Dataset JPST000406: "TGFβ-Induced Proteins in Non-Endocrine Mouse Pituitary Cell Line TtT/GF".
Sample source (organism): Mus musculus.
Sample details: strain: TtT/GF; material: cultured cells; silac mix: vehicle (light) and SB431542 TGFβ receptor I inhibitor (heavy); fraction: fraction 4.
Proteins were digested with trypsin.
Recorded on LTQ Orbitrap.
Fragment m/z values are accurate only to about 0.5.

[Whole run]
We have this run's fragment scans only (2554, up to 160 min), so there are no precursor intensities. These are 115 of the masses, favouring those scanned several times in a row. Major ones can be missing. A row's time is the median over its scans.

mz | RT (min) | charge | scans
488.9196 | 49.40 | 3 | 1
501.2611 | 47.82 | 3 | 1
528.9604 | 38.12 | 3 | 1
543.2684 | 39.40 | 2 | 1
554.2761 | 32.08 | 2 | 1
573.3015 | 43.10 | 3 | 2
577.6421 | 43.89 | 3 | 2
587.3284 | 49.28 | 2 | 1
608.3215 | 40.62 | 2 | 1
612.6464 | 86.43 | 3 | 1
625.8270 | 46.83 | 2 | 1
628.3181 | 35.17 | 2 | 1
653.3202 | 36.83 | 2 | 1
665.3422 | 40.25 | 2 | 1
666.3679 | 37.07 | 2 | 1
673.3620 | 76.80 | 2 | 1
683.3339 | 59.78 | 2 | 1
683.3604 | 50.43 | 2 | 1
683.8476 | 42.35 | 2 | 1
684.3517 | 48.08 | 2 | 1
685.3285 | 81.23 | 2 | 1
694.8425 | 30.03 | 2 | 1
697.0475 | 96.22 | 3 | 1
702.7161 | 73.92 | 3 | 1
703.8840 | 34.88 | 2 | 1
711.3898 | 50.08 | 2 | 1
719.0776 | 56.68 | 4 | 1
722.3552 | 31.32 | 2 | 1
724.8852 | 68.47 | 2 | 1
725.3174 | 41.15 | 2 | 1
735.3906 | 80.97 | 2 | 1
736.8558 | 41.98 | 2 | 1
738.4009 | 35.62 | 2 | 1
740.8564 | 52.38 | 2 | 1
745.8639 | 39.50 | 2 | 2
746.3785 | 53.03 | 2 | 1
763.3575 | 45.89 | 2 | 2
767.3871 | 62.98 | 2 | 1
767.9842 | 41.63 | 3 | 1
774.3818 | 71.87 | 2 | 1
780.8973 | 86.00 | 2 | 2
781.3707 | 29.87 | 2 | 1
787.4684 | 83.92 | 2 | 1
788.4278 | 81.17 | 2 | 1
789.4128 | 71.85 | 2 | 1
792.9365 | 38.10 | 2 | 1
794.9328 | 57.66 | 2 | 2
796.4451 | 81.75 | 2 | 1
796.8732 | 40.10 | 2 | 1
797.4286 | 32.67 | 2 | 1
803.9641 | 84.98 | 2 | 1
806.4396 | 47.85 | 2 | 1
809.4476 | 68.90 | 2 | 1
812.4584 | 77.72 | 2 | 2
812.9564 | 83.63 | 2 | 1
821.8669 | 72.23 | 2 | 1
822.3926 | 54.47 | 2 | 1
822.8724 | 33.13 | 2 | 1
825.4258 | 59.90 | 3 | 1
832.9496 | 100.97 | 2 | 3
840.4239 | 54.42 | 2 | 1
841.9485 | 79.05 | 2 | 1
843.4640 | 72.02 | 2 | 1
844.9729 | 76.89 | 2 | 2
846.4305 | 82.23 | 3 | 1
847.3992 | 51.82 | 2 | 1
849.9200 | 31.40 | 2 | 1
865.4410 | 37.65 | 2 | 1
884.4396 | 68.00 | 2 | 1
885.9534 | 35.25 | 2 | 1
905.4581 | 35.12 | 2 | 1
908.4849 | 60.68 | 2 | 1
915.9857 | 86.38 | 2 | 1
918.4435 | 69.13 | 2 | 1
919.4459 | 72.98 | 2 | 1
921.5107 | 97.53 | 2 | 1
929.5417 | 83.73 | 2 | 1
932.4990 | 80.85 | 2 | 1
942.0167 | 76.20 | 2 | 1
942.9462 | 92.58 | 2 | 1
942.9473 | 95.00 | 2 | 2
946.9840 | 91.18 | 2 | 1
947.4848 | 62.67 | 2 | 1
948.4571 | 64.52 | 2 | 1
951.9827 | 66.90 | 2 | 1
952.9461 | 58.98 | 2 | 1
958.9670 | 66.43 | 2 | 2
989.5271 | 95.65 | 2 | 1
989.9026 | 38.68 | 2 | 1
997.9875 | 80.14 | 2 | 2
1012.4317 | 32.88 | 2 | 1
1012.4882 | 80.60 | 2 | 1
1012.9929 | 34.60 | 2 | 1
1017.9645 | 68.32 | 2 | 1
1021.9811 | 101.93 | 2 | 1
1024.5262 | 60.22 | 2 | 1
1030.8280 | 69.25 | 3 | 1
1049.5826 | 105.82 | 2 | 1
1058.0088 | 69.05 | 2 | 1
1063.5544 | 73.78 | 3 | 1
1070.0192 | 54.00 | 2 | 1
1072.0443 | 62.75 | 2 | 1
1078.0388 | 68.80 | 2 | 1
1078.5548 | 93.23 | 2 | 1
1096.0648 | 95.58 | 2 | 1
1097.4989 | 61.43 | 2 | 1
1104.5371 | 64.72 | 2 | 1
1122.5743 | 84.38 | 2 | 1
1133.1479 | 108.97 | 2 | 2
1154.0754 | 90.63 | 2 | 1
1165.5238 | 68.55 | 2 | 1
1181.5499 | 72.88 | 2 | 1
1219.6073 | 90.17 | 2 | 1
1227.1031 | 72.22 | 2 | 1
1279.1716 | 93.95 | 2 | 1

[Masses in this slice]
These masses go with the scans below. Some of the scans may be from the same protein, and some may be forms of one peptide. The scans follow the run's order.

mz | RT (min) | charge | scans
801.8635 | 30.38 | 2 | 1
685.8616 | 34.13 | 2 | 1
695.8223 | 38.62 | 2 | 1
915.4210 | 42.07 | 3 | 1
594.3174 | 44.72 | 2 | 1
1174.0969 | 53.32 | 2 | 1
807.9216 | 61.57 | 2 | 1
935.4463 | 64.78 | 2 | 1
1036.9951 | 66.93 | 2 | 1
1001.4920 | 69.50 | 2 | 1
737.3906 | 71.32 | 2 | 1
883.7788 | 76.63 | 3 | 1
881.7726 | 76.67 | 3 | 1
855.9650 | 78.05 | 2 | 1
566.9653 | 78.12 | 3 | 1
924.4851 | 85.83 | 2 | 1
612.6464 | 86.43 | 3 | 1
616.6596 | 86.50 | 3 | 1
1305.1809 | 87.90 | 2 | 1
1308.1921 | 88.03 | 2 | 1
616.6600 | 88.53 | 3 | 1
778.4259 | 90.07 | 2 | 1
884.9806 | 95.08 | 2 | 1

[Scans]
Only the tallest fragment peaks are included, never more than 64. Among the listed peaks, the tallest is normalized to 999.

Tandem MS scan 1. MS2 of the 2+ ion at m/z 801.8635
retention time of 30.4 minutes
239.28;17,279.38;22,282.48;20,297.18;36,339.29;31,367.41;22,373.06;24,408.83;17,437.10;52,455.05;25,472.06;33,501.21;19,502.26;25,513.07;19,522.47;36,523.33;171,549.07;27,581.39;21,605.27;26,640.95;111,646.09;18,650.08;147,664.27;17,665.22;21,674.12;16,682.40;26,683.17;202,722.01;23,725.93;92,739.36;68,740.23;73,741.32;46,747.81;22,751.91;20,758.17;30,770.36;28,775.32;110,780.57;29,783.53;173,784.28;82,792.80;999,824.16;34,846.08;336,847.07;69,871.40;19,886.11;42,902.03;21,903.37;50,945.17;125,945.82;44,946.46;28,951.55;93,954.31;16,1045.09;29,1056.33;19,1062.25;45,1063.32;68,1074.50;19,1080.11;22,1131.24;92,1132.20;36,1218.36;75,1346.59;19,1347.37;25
Shortlist:
1) QQGASGEVYC[+57.0215]PSGEK[+6.0201], very high
Source protein: Interferon regulatory factor 2-binding protein 2 (Irf2bp2, E9Q1P8)
Fragment ions:
m/z 455.05: b5-NH3
m/z 472.06: b5
m/z 523.33: y5
m/z 640.95: b7-NH3
m/z 683.17: y6
m/z 739.36: b8-H2O
m/z 740.23: b8-NH3
m/z 741.32: b8-NH3 isotope
m/z 792.80: p-H2O++
m/z 846.08: y7
m/z 847.07: y7 isotope
m/z 903.37: b9-NH3
m/z 945.17: y8
m/z 1056.33: y9-H2O
m/z 1062.25: b10-H2O
m/z 1063.32: b10-NH3
m/z 1080.11: b10
m/z 1131.24: y10
m/z 1132.20: y10 isotope
m/z 1218.36: y11

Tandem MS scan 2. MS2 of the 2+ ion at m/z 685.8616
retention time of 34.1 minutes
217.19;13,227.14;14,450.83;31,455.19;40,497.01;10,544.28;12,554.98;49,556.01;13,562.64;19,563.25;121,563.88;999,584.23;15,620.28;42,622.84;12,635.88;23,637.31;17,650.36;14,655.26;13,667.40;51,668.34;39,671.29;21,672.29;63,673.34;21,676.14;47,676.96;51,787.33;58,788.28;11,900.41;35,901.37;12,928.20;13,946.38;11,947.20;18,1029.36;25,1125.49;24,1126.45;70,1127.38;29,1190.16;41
Shortlist:
1) MLPEIDQNK[+6.0201]DR[+6.0201], very high
Source protein: Eukaryotic translation initiation factor 4 gamma 2 (Eif4g2, Q62448)
Fragment ions:
m/z 450.83: y7++
m/z 544.28: y4
m/z 563.88: y9++
m/z 584.23: b5
m/z 620.28: y10++
m/z 671.29: a6
m/z 672.29: y5
m/z 673.34: y5 isotope
m/z 676.96: p-H2O++
m/z 787.33: y6
m/z 788.28: y6 isotope
m/z 900.41: y7
m/z 901.37: y7 isotope
m/z 1029.36: y8
m/z 1126.45: y9
m/z 1127.38: y9 isotope

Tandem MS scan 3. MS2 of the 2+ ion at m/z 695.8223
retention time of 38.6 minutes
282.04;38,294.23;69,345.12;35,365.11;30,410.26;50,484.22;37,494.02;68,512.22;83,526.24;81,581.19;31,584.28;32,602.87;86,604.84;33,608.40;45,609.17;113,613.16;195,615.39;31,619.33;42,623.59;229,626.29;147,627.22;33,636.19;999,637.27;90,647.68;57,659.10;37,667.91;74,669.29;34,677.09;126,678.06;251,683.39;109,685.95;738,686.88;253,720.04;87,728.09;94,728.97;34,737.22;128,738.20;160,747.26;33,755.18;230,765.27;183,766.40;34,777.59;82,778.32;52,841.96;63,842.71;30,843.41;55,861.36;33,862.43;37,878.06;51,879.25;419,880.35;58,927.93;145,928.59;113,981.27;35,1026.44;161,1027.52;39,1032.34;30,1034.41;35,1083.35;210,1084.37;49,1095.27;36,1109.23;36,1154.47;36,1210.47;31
Shortlist:
1) SGYGFNEPEQTR[+6.0201], very high
Source protein: DBIRD complex subunit ZNF326 (Znf326, O88291)
Fragment ions:
m/z 282.04: y2
m/z 365.11: b4
m/z 410.26: y3
m/z 484.22: a5
m/z 494.02: b5-H2O
m/z 512.22: b5
m/z 609.17: b6-NH3
m/z 619.33: y5-NH3
m/z 623.59: y10++
m/z 626.29: b6
m/z 627.22: b6 isotope
m/z 636.19: y5
m/z 637.27: y5 isotope
m/z 737.22: b7-H2O
m/z 738.20: b7-NH3
m/z 747.26: y6-H2O
m/z 755.18: b7
m/z 765.27: y6
m/z 766.40: y6 isotope
m/z 861.36: y7-H2O
m/z 862.43: y7-NH3
m/z 879.25: y7
m/z 880.35: y7 isotope
m/z 981.27: b9
m/z 1026.44: y8
m/z 1027.52: y8 isotope
m/z 1083.35: y9
m/z 1084.37: y9 isotope
m/z 1109.23: b10
m/z 1210.47: b11

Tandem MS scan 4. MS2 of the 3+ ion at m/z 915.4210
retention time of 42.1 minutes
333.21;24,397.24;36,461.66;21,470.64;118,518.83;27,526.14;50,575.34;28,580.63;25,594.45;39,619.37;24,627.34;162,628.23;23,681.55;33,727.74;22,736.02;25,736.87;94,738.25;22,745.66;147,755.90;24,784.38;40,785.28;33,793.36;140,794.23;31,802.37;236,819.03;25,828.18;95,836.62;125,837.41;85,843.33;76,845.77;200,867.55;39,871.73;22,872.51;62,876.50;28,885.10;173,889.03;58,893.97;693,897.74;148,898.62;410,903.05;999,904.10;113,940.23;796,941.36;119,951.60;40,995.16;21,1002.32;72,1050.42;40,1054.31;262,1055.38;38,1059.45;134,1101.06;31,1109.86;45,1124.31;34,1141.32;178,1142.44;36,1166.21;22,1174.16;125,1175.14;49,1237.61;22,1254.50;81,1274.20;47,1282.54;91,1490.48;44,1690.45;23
Shortlist:
1) R[+6.0201]GPNYTSGYGTNSELSNPSETESER[+6.0201], very high
Source protein: RNA-binding protein FXR1 (Fxr1, Q61584)
Fragment ions:
m/z 397.24: y3
m/z 470.64: y8++
m/z 526.14: y4
m/z 580.63: b11++
m/z 627.34: y5
m/z 628.23: y5 isotope
m/z 681.55: b13++
m/z 736.02: y13++
m/z 736.87: b14-H2O++
m/z 738.25: y6-H2O
m/z 745.66: b14++
m/z 802.37: b15++
m/z 845.77: b16++
m/z 871.73: y16++
m/z 893.97: b17-H2O++
m/z 903.05: b17++
m/z 940.23: y8
m/z 941.36: y8 isotope
m/z 951.60: b18++
m/z 995.16: b19++
m/z 1002.32: b9
m/z 1050.42: b20-H2O++
m/z 1054.31: y9
m/z 1055.38: y9 isotope
m/z 1059.45: b10 or b20++
m/z 1101.06: b21-H2O++
m/z 1109.86: b21++
m/z 1124.31: y10-NH3
m/z 1141.32: y10
m/z 1174.16: b22++
m/z 1254.50: y11
m/z 1282.54: b24++ or y24-H2O++
m/z 1490.48: b14

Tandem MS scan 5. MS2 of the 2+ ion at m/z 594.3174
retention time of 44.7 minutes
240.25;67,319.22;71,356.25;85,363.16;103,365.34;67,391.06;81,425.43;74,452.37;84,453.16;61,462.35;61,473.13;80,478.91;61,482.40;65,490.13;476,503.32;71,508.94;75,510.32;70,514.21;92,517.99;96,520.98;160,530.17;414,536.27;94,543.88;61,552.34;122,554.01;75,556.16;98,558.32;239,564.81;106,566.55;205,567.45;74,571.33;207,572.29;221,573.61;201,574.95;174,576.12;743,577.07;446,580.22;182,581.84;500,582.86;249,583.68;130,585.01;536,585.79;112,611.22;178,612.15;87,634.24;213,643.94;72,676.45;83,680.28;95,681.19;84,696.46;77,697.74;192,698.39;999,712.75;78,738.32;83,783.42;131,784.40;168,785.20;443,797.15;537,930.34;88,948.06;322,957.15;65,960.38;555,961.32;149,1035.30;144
Shortlist:
1) GAVYVSEELSK[+6.0201], very high
Source protein: A-kinase anchor protein 12 (Akap12, Q9WTQ5)
Fragment ions:
m/z 240.25: y2
m/z 363.16: a4
m/z 391.06: b4
m/z 482.40: y4
m/z 490.13: b5
m/z 530.17: y9++
m/z 585.01: p-H2O++
m/z 611.22: y5
m/z 612.15: y5 isotope
m/z 680.28: y6-H2O
m/z 698.39: y6
m/z 797.15: y7
m/z 930.34: b9-H2O
m/z 960.38: y8
m/z 961.32: y8 isotope
m/z 1035.30: b10

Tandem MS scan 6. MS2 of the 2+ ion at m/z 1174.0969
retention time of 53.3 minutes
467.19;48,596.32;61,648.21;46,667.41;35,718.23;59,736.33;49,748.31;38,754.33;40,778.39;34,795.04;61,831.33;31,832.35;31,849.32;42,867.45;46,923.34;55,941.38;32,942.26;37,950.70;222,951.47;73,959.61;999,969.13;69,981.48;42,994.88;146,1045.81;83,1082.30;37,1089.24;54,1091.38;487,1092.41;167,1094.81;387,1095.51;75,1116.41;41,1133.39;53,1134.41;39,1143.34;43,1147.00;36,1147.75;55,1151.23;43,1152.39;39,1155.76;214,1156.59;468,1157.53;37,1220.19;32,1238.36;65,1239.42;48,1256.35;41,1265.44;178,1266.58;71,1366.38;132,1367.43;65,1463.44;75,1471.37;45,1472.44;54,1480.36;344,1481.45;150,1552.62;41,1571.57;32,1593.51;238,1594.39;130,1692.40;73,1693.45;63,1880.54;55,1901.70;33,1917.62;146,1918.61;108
Shortlist:
1) LGSTAPQVLNTSSPAQQAENEAK[+6.0201], very high
Source protein: NSFL1 cofactor p47 (Nsfl1c, Q9CZ44)
Fragment ions:
m/z 467.19: y4
m/z 736.33: b8-H2O
m/z 754.33: b8
m/z 795.04: y7
m/z 849.32: b9-H2O
m/z 867.45: b9
m/z 923.34: y8
m/z 950.70: y18-H2O++ or y18-NH3++
m/z 959.61: y18++
m/z 981.48: b10
m/z 994.88: y19++
m/z 1045.81: y20++
m/z 1082.30: b11
m/z 1091.38: y10
m/z 1092.41: y10 isotope
m/z 1151.23: b12-H2O
m/z 1238.36: b13-H2O
m/z 1256.35: b13
m/z 1265.44: y12
m/z 1266.58: y12 isotope
m/z 1366.38: y13
m/z 1367.43: y13 isotope
m/z 1463.44: y14-NH3
m/z 1480.36: y14
m/z 1481.45: y14 isotope
m/z 1552.62: b16
m/z 1593.51: y15
m/z 1594.39: y15 isotope
m/z 1880.54: b19
m/z 1917.62: y18
m/z 1918.61: y18 isotope

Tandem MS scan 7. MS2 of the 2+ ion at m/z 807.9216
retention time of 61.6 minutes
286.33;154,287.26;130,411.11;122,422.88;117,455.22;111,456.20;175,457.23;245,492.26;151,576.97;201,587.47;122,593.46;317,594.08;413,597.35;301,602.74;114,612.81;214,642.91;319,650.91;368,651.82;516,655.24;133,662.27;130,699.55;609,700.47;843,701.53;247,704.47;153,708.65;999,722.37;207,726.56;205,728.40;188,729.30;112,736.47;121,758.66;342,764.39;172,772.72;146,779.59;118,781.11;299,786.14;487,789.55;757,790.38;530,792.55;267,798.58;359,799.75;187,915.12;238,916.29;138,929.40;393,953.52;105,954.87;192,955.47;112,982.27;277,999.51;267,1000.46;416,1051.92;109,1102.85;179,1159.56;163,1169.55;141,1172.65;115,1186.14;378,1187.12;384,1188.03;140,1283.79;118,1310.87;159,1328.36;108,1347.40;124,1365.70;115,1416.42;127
Shortlist:
1) VVDDWANDGWGLK[+6.0201]K[+6.0201], very high
Source protein: Calnexin (Canx, P35564)
Fragment ions:
m/z 411.11: b4-H2O
m/z 457.23: y4
m/z 594.08: y10++
m/z 651.82: y11++
m/z 700.47: y6
m/z 701.53: y6 isotope
m/z 708.65: y12++
m/z 758.66: y13++
m/z 798.58: p-H2O++
m/z 915.12: b8
m/z 916.29: b8 isotope
m/z 929.40: y8
m/z 1000.46: y9
m/z 1169.55: y10-NH3
m/z 1328.36: b12
m/z 1416.42: y12

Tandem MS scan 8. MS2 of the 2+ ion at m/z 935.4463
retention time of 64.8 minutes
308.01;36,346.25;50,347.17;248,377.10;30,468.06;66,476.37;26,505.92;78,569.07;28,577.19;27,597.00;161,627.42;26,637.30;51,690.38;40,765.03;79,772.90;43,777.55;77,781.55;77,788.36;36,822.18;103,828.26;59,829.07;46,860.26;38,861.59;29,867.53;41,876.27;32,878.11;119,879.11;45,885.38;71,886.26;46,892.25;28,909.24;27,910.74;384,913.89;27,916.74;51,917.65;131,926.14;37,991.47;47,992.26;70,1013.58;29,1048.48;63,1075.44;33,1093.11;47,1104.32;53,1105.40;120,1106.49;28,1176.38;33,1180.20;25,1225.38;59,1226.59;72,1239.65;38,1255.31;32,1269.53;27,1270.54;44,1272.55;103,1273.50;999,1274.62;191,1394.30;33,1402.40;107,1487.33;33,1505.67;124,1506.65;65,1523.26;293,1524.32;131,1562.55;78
Shortlist:
1) FC[+57.0215]C[+57.0215]EPAGGLTSLTEPPK[+6.0201], very high
Source protein: NADH dehydrogenase [ubiquinone] flavoprotein 2, mitochondrial (Ndufv2, Q9D6J6)
Fragment ions:
m/z 308.01: b2
m/z 347.17: y3
m/z 468.06: b3
m/z 569.07: a4
m/z 577.19: y5
m/z 597.00: b4
m/z 637.30: y13++
m/z 690.38: y6
m/z 765.03: b6
m/z 822.18: b7
m/z 860.26: y8-H2O
m/z 878.11: y8
m/z 991.47: y9
m/z 992.26: b9
m/z 1048.48: y10
m/z 1093.11: b10
m/z 1105.40: y11
m/z 1106.49: y11 isotope
m/z 1176.38: y12
m/z 1180.20: b11
m/z 1273.50: y13
m/z 1274.62: y13 isotope
m/z 1394.30: b13
m/z 1402.40: y14
m/z 1505.67: b14-H2O
m/z 1506.65: b14-H2O isotope
m/z 1523.26: b14
m/z 1524.32: b14 isotope
m/z 1562.55: y15

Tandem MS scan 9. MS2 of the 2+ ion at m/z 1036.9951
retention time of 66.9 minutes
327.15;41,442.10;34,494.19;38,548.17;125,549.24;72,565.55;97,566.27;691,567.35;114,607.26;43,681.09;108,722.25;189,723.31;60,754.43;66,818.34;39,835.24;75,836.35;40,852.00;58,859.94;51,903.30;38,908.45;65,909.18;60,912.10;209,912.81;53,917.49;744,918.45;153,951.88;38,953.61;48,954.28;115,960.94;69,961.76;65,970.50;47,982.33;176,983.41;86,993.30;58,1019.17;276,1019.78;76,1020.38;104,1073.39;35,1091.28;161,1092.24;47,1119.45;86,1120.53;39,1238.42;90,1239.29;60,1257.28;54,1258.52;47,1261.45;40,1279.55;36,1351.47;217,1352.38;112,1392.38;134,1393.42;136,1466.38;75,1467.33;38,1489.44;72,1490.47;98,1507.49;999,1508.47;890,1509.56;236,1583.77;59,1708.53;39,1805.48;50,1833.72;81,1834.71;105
Shortlist:
1) HLNEIDLFHC[+57.0215]IDPNDSK[+6.0201], very high
Source protein: Prostaglandin E synthase 3 (Ptges3, Q9R0Q7)
Fragment ions:
m/z 494.19: b4
m/z 548.17: y5-H2O
m/z 566.27: y5
m/z 567.35: y5 isotope
m/z 607.26: b5
m/z 681.09: y6
m/z 722.25: b6
m/z 723.31: b6 isotope
m/z 818.34: b7-NH3
m/z 835.24: b7
m/z 836.35: b7 isotope
m/z 912.10: y15++
m/z 917.49: b15++
m/z 954.28: y8
m/z 982.33: b8
m/z 983.41: b8 isotope
m/z 1073.39: y9-H2O
m/z 1091.28: y9
m/z 1092.24: y9 isotope
m/z 1119.45: b9
m/z 1120.53: b9 isotope
m/z 1238.42: y10
m/z 1239.29: y10 isotope
m/z 1261.45: b10-H2O
m/z 1279.55: b10
m/z 1351.47: y11
m/z 1352.38: y11 isotope
m/z 1392.38: b11
m/z 1393.42: b11 isotope
m/z 1466.38: y12
m/z 1467.33: y12 isotope
m/z 1489.44: b12-H2O
m/z 1490.47: b12-NH3
m/z 1507.49: b12
m/z 1508.47: b12 isotope
m/z 1708.53: y14
m/z 1833.72: b15
m/z 1834.71: b15 isotope

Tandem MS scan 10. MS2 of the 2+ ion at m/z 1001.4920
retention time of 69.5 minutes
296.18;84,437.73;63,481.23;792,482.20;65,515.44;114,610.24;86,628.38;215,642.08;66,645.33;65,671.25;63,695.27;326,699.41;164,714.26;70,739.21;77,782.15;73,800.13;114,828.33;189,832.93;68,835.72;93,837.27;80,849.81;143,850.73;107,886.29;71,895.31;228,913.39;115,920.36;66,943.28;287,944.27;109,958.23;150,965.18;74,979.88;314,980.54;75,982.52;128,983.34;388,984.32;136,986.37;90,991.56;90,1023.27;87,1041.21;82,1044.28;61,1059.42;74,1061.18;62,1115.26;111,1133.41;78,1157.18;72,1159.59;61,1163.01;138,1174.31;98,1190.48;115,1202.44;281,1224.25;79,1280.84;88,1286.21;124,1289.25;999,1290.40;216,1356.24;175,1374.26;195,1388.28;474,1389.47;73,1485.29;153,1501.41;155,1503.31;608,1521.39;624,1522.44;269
Shortlist:
1) VLGSGSLVSMQDEAFPAC[+57.0215]K[+6.0201], very high
Source protein: Microtubule-associated protein 1S (Map1s, Q8C052)
Fragment ions:
m/z 481.23: y4
m/z 482.20: y4 isotope
m/z 610.24: y5-H2O
m/z 628.38: y5
m/z 645.33: y11++
m/z 695.27: b8-H2O or y12++
m/z 699.41: y6
m/z 782.15: b9-H2O
m/z 800.13: b9
m/z 828.33: y7
m/z 886.29: y17-H2O++
m/z 895.31: y17++
m/z 913.39: b10-H2O
m/z 943.28: y8
m/z 944.27: y8 isotope
m/z 1059.42: b11
m/z 1174.31: b12
m/z 1202.44: y10
m/z 1289.25: y11
m/z 1290.40: y11 isotope
m/z 1388.28: y12
m/z 1389.47: y12 isotope
m/z 1501.41: y13
m/z 1521.39: b15
m/z 1522.44: b15 isotope

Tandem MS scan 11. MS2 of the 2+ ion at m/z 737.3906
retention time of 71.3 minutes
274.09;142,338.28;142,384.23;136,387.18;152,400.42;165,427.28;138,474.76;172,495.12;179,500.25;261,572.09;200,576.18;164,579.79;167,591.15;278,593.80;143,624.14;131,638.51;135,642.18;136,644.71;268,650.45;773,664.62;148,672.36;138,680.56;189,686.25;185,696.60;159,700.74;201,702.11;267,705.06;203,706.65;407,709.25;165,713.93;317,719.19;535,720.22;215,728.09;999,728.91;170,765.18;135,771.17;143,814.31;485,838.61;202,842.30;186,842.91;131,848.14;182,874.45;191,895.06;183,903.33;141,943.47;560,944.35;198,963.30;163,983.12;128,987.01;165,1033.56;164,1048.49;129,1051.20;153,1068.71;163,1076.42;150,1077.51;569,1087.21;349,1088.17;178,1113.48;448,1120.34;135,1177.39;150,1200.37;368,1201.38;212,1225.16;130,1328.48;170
Shortlist:
1) SSWGLENEALIVR, very high
Source protein: Interleukin-1 receptor-like 1 (Il1rl1, P14719)
Fragment ions:
m/z 274.09: y2
m/z 387.18: y3
m/z 500.25: y4
m/z 642.18: b6-H2O
m/z 650.45: y11++
m/z 728.09: p-H2O++
m/z 814.31: y7
m/z 903.33: b8
m/z 943.47: y8
m/z 944.35: y8 isotope
m/z 1087.21: b10
m/z 1088.17: b10 isotope
m/z 1113.48: y10
m/z 1200.37: b11
m/z 1201.38: b11 isotope

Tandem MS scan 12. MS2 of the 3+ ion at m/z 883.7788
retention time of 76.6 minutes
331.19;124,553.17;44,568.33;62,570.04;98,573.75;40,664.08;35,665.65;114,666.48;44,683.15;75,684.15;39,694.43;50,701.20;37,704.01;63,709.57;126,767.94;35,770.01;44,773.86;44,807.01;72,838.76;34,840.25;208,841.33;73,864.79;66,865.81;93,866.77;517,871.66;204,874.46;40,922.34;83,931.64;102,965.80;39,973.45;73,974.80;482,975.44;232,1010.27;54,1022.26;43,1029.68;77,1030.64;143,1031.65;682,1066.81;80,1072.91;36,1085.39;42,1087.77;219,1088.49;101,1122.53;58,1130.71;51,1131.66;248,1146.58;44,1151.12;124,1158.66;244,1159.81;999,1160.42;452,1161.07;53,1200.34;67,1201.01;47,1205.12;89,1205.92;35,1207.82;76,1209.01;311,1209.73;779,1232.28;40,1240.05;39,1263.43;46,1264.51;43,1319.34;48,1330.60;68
Shortlist:
1) C[+57.0215]AVGSILSEGEESPSPELIHLYQK[+6.0201], very high
Source protein: Testis-expressed protein 264 homolog (Tex264, E9Q137)
Fragment ions:
m/z 331.19: b3
m/z 694.43: y5
m/z 709.57: y12++
m/z 865.81: b17++
m/z 866.77: y15++
m/z 922.34: b18++ or y16-H2O++
m/z 931.64: y16++
m/z 974.80: y17++
m/z 1031.65: y18++
m/z 1088.49: y19++
m/z 1131.66: y20++
m/z 1146.58: y9
m/z 1151.12: y21-H2O++
m/z 1159.81: y21++
m/z 1209.73: y22++
m/z 1330.60: y11

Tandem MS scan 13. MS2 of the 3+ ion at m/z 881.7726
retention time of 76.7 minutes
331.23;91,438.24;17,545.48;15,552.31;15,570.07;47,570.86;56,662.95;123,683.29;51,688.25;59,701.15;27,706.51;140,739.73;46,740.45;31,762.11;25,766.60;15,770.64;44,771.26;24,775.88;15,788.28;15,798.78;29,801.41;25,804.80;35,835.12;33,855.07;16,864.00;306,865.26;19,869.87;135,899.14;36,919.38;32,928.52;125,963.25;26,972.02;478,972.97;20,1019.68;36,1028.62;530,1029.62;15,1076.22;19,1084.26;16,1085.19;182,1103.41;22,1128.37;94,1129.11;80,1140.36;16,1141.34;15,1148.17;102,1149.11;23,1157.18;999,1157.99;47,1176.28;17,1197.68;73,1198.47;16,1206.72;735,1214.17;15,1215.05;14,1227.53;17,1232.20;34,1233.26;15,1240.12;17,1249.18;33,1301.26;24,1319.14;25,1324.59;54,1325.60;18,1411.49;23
Compared with scan 12, this peptide measures about 6.02 Da lighter. Recurring here: that scan's b3. Shifted by that mass, divided by the ion's charge: scan 12's y5 to 688.25, y11 to 1324.59, y12++ to 706.51, y15++ to 864.00, y16++ to 928.52.
Shortlist:
1) C[+57.0215]AVGSILSEGEESPSPELIHLYQK, very high
Source protein: Testis-expressed protein 264 homolog (Tex264, E9Q137)
Fragment ions:
m/z 331.23: b3
m/z 662.95: y11++
m/z 683.29: b7-H2O
m/z 688.25: y5
m/z 701.15: b7
m/z 706.51: y12++
m/z 801.41: y6
m/z 804.80: y22+++
m/z 864.00: y15++
m/z 919.38: y16-H2O++
m/z 928.52: y16++
m/z 972.02: y17++
m/z 1028.62: y18++
m/z 1085.19: y19++
m/z 1128.37: y20++
m/z 1148.17: y21-H2O++
m/z 1157.18: y21++
m/z 1197.68: y22-H2O++
m/z 1206.72: y22++
m/z 1249.18: b23++
m/z 1324.59: y11
m/z 1325.60: y11 isotope
m/z 1411.49: y12

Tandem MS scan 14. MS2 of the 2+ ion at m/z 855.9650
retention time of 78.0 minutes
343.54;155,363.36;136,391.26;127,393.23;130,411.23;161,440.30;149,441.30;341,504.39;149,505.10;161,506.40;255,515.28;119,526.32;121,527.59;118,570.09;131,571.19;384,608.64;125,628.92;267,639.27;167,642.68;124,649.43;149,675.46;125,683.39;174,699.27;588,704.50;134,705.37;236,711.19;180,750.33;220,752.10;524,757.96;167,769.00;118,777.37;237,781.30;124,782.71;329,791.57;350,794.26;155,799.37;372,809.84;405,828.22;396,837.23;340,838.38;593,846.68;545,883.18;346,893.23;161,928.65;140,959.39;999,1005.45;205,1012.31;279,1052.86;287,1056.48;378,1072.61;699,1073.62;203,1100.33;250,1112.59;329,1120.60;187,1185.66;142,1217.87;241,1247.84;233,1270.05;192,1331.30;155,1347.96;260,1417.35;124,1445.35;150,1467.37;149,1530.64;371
Shortlist:
1) IK[+6.0201]DYLLMEEEFIR[+6.0201], very high
Source protein: 26S proteasome regulatory subunit 4 (Psmc1, P62192)
Fragment ions:
m/z 441.30: y3
m/z 526.32: b4
m/z 570.09: y4
m/z 571.19: b9++
m/z 639.27: b5
m/z 699.27: y5
m/z 752.10: b6
m/z 799.37: y12++
m/z 828.22: y6
m/z 846.68: p-H2O++
m/z 883.18: b7
m/z 959.39: y7
m/z 1012.31: b8
m/z 1072.61: y8
m/z 1073.62: y8 isotope
m/z 1185.66: y9
m/z 1530.64: b12

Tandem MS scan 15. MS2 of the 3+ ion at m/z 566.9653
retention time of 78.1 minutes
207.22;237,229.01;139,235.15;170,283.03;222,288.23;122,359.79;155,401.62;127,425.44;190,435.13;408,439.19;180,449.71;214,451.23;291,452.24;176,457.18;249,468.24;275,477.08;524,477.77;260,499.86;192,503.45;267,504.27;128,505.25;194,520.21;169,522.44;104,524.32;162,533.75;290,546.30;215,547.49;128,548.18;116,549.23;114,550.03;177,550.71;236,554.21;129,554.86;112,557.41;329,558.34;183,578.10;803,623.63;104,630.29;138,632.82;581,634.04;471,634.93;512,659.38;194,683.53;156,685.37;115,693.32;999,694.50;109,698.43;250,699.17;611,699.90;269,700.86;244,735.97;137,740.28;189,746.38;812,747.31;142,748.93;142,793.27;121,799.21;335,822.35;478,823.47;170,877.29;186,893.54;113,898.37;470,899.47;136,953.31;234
Shortlist:
1) IKDYLLMEEEFIR, very high
Source protein: 26S proteasome regulatory subunit 4 (Psmc1, P62192)
Fragment ions:
m/z 288.23: y2
m/z 435.13: y3
m/z 439.19: b7++
m/z 477.08: y7++
m/z 520.21: b4
m/z 533.75: y8++
m/z 546.30: y4-H2O
m/z 632.82: b10++
m/z 693.32: y5
m/z 694.50: y5 isotope
m/z 746.38: b6
m/z 747.31: b6 isotope
m/z 793.27: y12++
m/z 822.35: y6
m/z 823.47: y6 isotope
m/z 953.31: y7

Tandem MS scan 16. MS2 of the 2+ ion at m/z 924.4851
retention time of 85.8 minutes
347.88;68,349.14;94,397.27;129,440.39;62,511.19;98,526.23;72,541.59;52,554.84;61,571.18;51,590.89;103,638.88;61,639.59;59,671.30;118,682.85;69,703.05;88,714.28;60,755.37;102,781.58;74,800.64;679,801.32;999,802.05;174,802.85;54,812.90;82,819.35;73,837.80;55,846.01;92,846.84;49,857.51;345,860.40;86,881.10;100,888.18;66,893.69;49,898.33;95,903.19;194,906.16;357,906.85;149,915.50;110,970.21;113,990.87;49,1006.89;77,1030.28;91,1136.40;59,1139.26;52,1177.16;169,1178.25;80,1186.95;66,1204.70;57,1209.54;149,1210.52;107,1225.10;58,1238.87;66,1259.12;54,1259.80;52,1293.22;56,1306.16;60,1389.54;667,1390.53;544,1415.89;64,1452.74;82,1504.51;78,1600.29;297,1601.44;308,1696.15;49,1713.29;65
Shortlist:
1) K[+6.0201]IPNPDFFEDLEPFK[+6.0201], very high
Source protein: Calnexin (Canx, P35564)
Fragment ions:
m/z 397.27: y3
m/z 526.23: y4
m/z 671.30: b6
m/z 800.64: y13++
m/z 857.51: y14++
m/z 915.50: p-H2O++
m/z 1030.28: y8
m/z 1209.54: b10
m/z 1210.52: b10 isotope
m/z 1389.54: y11
m/z 1390.53: y11 isotope

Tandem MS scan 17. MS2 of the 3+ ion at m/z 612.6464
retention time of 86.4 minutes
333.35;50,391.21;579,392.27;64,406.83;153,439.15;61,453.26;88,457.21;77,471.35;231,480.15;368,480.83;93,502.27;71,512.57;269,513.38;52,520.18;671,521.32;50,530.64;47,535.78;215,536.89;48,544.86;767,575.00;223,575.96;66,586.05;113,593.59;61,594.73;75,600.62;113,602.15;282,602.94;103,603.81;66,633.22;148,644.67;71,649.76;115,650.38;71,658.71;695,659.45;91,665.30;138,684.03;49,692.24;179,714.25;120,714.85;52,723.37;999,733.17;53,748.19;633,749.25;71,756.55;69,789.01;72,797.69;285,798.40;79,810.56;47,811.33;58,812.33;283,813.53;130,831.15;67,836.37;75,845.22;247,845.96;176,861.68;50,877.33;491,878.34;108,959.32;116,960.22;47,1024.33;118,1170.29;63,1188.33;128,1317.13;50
Shortlist:
1) KIPNPDFFEDLEPFK, very high
Source protein: Calnexin (Canx, P35564)
Fragment ions:
m/z 391.21: y3
m/z 392.27: y3 isotope
m/z 406.83: b7++
m/z 439.15: y7++
m/z 453.26: b4
m/z 471.35: b8-H2O++
m/z 480.15: b8++
m/z 502.27: y4-H2O
m/z 512.57: y8++
m/z 520.18: y4
m/z 521.32: y4 isotope
m/z 535.78: b9-H2O++
m/z 544.86: b9++
m/z 586.05: y9++
m/z 602.15: b10++
m/z 633.22: y5
m/z 649.76: b11-H2O++
m/z 658.71: b11++
m/z 665.30: b6
m/z 692.24: y11++
m/z 714.25: b12-H2O++
m/z 723.37: b12++
m/z 748.19: y6
m/z 797.69: y13++
m/z 812.33: b7
m/z 813.53: b7 isotope
m/z 836.37: b14-H2O++
m/z 845.22: b14++ or y14-H2O++
m/z 877.33: y7
m/z 878.34: y7 isotope
m/z 959.32: b8
m/z 960.22: b8 isotope
m/z 1024.33: y8

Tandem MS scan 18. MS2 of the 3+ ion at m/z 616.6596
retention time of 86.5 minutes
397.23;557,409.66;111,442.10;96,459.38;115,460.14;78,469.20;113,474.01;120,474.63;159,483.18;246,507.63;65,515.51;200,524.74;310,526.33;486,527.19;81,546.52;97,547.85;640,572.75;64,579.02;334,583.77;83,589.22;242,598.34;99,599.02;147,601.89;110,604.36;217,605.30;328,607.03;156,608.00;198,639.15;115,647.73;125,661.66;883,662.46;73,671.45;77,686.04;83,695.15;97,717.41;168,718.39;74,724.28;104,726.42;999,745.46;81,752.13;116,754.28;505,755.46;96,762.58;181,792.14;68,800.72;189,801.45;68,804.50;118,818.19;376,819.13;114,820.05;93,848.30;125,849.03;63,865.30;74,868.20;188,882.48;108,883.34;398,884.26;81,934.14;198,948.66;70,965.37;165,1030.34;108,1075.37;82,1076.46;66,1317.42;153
Same neutral mass as scan 16, in a different charge state. Recurring here: that scan's b6, y3, y4, y8 and y13++.
Shortlist:
1) K[+6.0201]IPNPDFFEDLEPFK[+6.0201], very high
Source protein: Calnexin (Canx, P35564)
Fragment ions:
m/z 397.23: y3
m/z 409.66: b7++
m/z 442.10: y7++ or b4-NH3
m/z 459.38: b4
m/z 483.18: b8++
m/z 526.33: y4
m/z 527.19: y4 isotope
m/z 547.85: b9++
m/z 589.22: y9++
m/z 605.30: b10++
m/z 639.15: y5
m/z 661.66: b11++
m/z 671.45: b6
m/z 695.15: y11++
m/z 717.41: b12-H2O++
m/z 726.42: b12++
m/z 752.13: y12++
m/z 754.28: y6
m/z 755.46: y6 isotope
m/z 800.72: y13++
m/z 818.19: b7
m/z 819.13: b7 isotope
m/z 848.30: b14++ or y14-H2O++
m/z 865.30: y7-H2O
m/z 883.34: y7
m/z 884.26: y7 isotope
m/z 965.37: b8
m/z 1030.34: y8

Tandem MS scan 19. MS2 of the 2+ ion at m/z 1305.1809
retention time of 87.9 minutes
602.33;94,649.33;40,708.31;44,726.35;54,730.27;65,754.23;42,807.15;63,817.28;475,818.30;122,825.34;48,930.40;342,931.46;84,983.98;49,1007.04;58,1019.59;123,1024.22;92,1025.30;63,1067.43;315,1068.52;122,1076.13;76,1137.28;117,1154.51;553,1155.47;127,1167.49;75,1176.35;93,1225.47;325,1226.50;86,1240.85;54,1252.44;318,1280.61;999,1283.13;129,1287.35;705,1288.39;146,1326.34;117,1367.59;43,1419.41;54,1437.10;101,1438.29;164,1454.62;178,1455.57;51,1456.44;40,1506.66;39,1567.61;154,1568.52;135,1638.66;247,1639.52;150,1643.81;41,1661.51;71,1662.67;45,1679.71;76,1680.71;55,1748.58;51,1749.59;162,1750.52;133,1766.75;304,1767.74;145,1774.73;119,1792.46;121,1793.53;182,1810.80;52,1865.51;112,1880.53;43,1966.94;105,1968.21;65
Shortlist:
1) EETVLATVQALQTASHLSQQADLR, very high
Source protein: Dolichyl-diphosphooligosaccharide--protein glycosyltransferase subunit 2 (Rpn2, Q9DBG6)
Fragment ions:
m/z 602.33: y5
m/z 726.35: b7-H2O
m/z 730.27: y6
m/z 817.28: y7
m/z 818.30: y7 isotope
m/z 825.34: b8-H2O
m/z 930.40: y8
m/z 931.46: y8 isotope
m/z 983.98: y18++
m/z 1019.59: y19++
m/z 1067.43: y9
m/z 1068.52: y9 isotope
m/z 1076.13: y20++
m/z 1154.51: y10
m/z 1155.47: b11
m/z 1176.35: y22++
m/z 1225.47: y11
m/z 1226.50: y11 isotope
m/z 1367.59: b13-NH3
m/z 1454.62: y13
m/z 1567.61: y14
m/z 1568.52: y14 isotope
m/z 1638.66: y15
m/z 1639.52: y15 isotope
m/z 1679.71: b16
m/z 1680.71: b16 isotope
m/z 1766.75: y16
m/z 1767.74: y16 isotope
m/z 1774.73: b17-H2O
m/z 1966.94: y18

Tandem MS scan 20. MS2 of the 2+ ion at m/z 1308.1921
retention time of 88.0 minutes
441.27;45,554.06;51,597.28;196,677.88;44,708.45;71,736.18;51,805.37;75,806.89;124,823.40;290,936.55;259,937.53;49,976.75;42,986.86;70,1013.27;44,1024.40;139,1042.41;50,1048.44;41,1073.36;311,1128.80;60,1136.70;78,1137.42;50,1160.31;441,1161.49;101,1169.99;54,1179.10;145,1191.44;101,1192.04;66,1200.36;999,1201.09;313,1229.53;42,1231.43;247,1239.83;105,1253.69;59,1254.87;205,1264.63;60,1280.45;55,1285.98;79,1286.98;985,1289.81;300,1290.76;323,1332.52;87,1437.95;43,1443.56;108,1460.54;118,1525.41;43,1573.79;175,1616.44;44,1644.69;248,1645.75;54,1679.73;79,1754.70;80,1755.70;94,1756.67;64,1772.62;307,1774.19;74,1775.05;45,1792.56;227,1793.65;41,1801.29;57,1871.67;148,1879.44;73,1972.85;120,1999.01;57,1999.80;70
Relative to scan 19, this peptide measures about 6.02 Da heavier. Shared peaks include that scan's b16. Shifted by that mass: that scan's y6 to 736.18, y7 to 823.40, y9 to 1073.36, y10 to 1160.31, y11 to 1231.43.
Shortlist:
1) EETVLATVQALQTASHLSQQADLR[+6.0201], very high
Source protein: Dolichyl-diphosphooligosaccharide--protein glycosyltransferase subunit 2 (Rpn2, Q9DBG6)
Fragment ions:
m/z 554.06: b5-H2O
m/z 736.18: y6
m/z 805.37: y7-H2O
m/z 823.40: y7
m/z 936.55: y17++ or y8
m/z 986.86: y18++
m/z 1024.40: b10-H2O
m/z 1042.41: b10
m/z 1073.36: y9
m/z 1137.42: b11-H2O
m/z 1160.31: y10
m/z 1161.49: y10 isotope
m/z 1169.99: y22-H2O++
m/z 1179.10: y22++
m/z 1231.43: y11
m/z 1332.52: y12
m/z 1443.56: y13-NH3
m/z 1460.54: y13
m/z 1573.79: y14
m/z 1644.69: y15
m/z 1645.75: y15 isotope
m/z 1679.73: b16
m/z 1754.70: y16-H2O
m/z 1755.70: y16-NH3
m/z 1756.67: y16-NH3 isotope
m/z 1772.62: y16
m/z 1792.56: b17
m/z 1793.65: b17 isotope
m/z 1871.67: y17
m/z 1972.85: y18

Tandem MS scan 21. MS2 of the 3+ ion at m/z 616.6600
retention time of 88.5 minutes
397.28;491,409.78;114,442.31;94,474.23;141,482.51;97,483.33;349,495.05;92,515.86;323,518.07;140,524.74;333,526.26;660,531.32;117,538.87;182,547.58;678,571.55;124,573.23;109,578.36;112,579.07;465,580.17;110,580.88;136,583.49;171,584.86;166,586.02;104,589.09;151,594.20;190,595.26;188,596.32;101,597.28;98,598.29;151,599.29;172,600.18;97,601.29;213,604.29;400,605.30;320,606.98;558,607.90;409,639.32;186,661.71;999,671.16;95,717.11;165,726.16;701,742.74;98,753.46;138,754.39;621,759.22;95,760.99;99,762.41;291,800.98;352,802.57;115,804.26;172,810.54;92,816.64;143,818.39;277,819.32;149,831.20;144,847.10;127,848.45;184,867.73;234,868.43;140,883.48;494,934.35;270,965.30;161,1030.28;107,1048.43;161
Same precursor as scan 18, but 2 min later. The peaks in common include that scan's b11++, b12++, y3, y4, y5, y6, y7 and y13++.
Shortlist:
1) K[+6.0201]IPNPDFFEDLEPFK[+6.0201], very high
Source protein: Calnexin (Canx, P35564)
Fragment ions:
m/z 397.28: y3
m/z 409.78: b7++
m/z 442.31: y7++ or b4-NH3
m/z 483.33: b8++
m/z 515.86: y8++
m/z 526.26: y4
m/z 547.58: b9++
m/z 639.32: y5
m/z 661.71: b11++
m/z 726.16: b12++
m/z 754.39: y6
m/z 800.98: y13++
m/z 818.39: b7
m/z 819.32: b7 isotope
m/z 848.45: b14++ or y14-H2O++
m/z 883.48: y7

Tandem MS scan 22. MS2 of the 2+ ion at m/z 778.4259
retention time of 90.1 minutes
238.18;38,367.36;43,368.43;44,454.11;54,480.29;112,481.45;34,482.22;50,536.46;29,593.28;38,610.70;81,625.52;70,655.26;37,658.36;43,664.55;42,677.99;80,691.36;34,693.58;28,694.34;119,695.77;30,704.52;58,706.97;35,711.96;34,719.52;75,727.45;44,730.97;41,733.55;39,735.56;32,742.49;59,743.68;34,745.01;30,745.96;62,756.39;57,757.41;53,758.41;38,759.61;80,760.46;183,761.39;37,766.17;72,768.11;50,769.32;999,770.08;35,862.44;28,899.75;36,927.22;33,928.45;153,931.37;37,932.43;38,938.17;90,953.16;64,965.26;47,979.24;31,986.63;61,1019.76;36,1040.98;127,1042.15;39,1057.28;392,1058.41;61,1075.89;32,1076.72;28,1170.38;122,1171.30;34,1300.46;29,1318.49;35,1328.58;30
Shortlist:
1) QGSLIEFSTILEGR[+6.0201], very high
Source protein: Wolframin (Wfs1, P56695)
Fragment ions:
m/z 238.18: y2
m/z 480.29: y4
m/z 481.45: y4 isotope
m/z 482.22: b5-NH3
m/z 593.28: y5
m/z 694.34: y6
m/z 769.32: p-H2O++
m/z 862.44: b8
m/z 928.45: y8
m/z 1057.28: y9
m/z 1170.38: y10
m/z 1171.30: y10 isotope
m/z 1318.49: b12

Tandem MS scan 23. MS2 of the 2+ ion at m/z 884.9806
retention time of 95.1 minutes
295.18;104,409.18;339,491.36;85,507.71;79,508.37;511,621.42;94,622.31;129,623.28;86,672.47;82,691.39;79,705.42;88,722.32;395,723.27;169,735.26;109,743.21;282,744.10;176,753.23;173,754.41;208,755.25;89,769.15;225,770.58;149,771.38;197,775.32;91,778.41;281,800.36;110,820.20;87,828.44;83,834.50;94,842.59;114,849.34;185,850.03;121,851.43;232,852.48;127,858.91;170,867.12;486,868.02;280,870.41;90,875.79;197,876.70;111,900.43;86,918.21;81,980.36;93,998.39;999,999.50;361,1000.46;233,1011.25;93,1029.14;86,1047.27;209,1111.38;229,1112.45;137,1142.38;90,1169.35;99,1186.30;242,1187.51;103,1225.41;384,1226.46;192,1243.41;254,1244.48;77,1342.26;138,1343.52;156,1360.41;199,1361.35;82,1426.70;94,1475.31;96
Shortlist:
1) LTESLNIFETIVNNR[+6.0201], very high
Source protein: Guanine nucleotide-binding protein subunit alpha-13 (Gna13, P27601)
Fragment ions:
m/z 295.18: y2
m/z 409.18: y3
m/z 508.37: y4
m/z 621.42: y5
m/z 722.32: y6
m/z 723.27: y6 isotope
m/z 753.23: b7-H2O
m/z 771.38: b7
m/z 828.44: y14++
m/z 851.43: y7
m/z 852.48: y7 isotope
m/z 875.79: p-H2O++
m/z 900.43: b8-H2O
m/z 918.21: b8
m/z 980.36: y8-H2O
m/z 998.39: y8
m/z 999.50: y8 isotope
m/z 1047.27: b9
m/z 1111.38: y9
m/z 1112.45: y9 isotope
m/z 1225.41: y10
m/z 1226.46: y10 isotope
m/z 1243.41: b11-H2O
m/z 1343.52: b12-NH3

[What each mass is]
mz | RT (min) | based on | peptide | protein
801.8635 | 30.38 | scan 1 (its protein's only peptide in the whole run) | QQGASGEVYC[+57.0215]PSGEK[+6.0201] | Irf2bp2 (rests on one peptide)
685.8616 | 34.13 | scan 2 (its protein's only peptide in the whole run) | MLPEIDQNK[+6.0201]DR[+6.0201] | Eif4g2 (rests on one peptide)
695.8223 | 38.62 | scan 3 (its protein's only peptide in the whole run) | SGYGFNEPEQTR[+6.0201] | Znf326 (rests on one peptide)
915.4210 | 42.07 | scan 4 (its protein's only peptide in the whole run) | R[+6.0201]GPNYTSGYGTNSELSNPSETESER[+6.0201] | Fxr1 (rests on one peptide)
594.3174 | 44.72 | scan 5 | GAVYVSEELSK[+6.0201] | Akap12
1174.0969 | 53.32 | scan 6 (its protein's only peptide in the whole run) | LGSTAPQVLNTSSPAQQAENEAK[+6.0201] | Nsfl1c (rests on one peptide)
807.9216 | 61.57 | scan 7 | VVDDWANDGWGLK[+6.0201]K[+6.0201] | Canx
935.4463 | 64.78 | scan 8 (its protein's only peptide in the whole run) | FC[+57.0215]C[+57.0215]EPAGGLTSLTEPPK[+6.0201] | Ndufv2 (rests on one peptide)
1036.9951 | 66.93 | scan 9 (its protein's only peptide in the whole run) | HLNEIDLFHC[+57.0215]IDPNDSK[+6.0201] | Ptges3 (rests on one peptide)
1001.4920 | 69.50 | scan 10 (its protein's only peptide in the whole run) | VLGSGSLVSMQDEAFPAC[+57.0215]K[+6.0201] | Map1s (rests on one peptide)
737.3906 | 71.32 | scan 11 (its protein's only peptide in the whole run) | SSWGLENEALIVR | Il1rl1 (rests on one peptide)
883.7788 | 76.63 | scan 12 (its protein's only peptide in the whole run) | C[+57.0215]AVGSILSEGEESPSPELIHLYQK[+6.0201] | Tex264 (rests on one peptide)
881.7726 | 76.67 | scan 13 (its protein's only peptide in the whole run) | C[+57.0215]AVGSILSEGEESPSPELIHLYQK | Tex264 (rests on one peptide)
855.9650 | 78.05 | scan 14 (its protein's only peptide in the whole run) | IK[+6.0201]DYLLMEEEFIR[+6.0201] | Psmc1 (rests on one peptide)
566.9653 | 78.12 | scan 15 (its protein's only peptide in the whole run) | IKDYLLMEEEFIR | Psmc1 (rests on one peptide)
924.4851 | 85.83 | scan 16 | K[+6.0201]IPNPDFFEDLEPFK[+6.0201] | Canx
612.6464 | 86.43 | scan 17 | KIPNPDFFEDLEPFK | Canx
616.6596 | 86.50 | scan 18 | K[+6.0201]IPNPDFFEDLEPFK[+6.0201] | Canx
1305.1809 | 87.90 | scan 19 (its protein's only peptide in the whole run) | EETVLATVQALQTASHLSQQADLR | Rpn2 (rests on one peptide)
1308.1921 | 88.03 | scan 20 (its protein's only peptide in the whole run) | EETVLATVQALQTASHLSQQADLR[+6.0201] | Rpn2 (rests on one peptide)
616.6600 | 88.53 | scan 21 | K[+6.0201]IPNPDFFEDLEPFK[+6.0201] | Canx
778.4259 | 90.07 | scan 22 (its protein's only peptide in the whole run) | QGSLIEFSTILEGR[+6.0201] | Wfs1 (rests on one peptide)
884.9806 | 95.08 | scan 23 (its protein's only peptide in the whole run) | LTESLNIFETIVNNR[+6.0201] | Gna13 (rests on one peptide)

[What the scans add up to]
- Scans 7, 16, 17, 18 and 21: 2 peptides of Calnexin (Canx, P35564). These scans cover residues 402-416 and 447-460 of its 591 residues.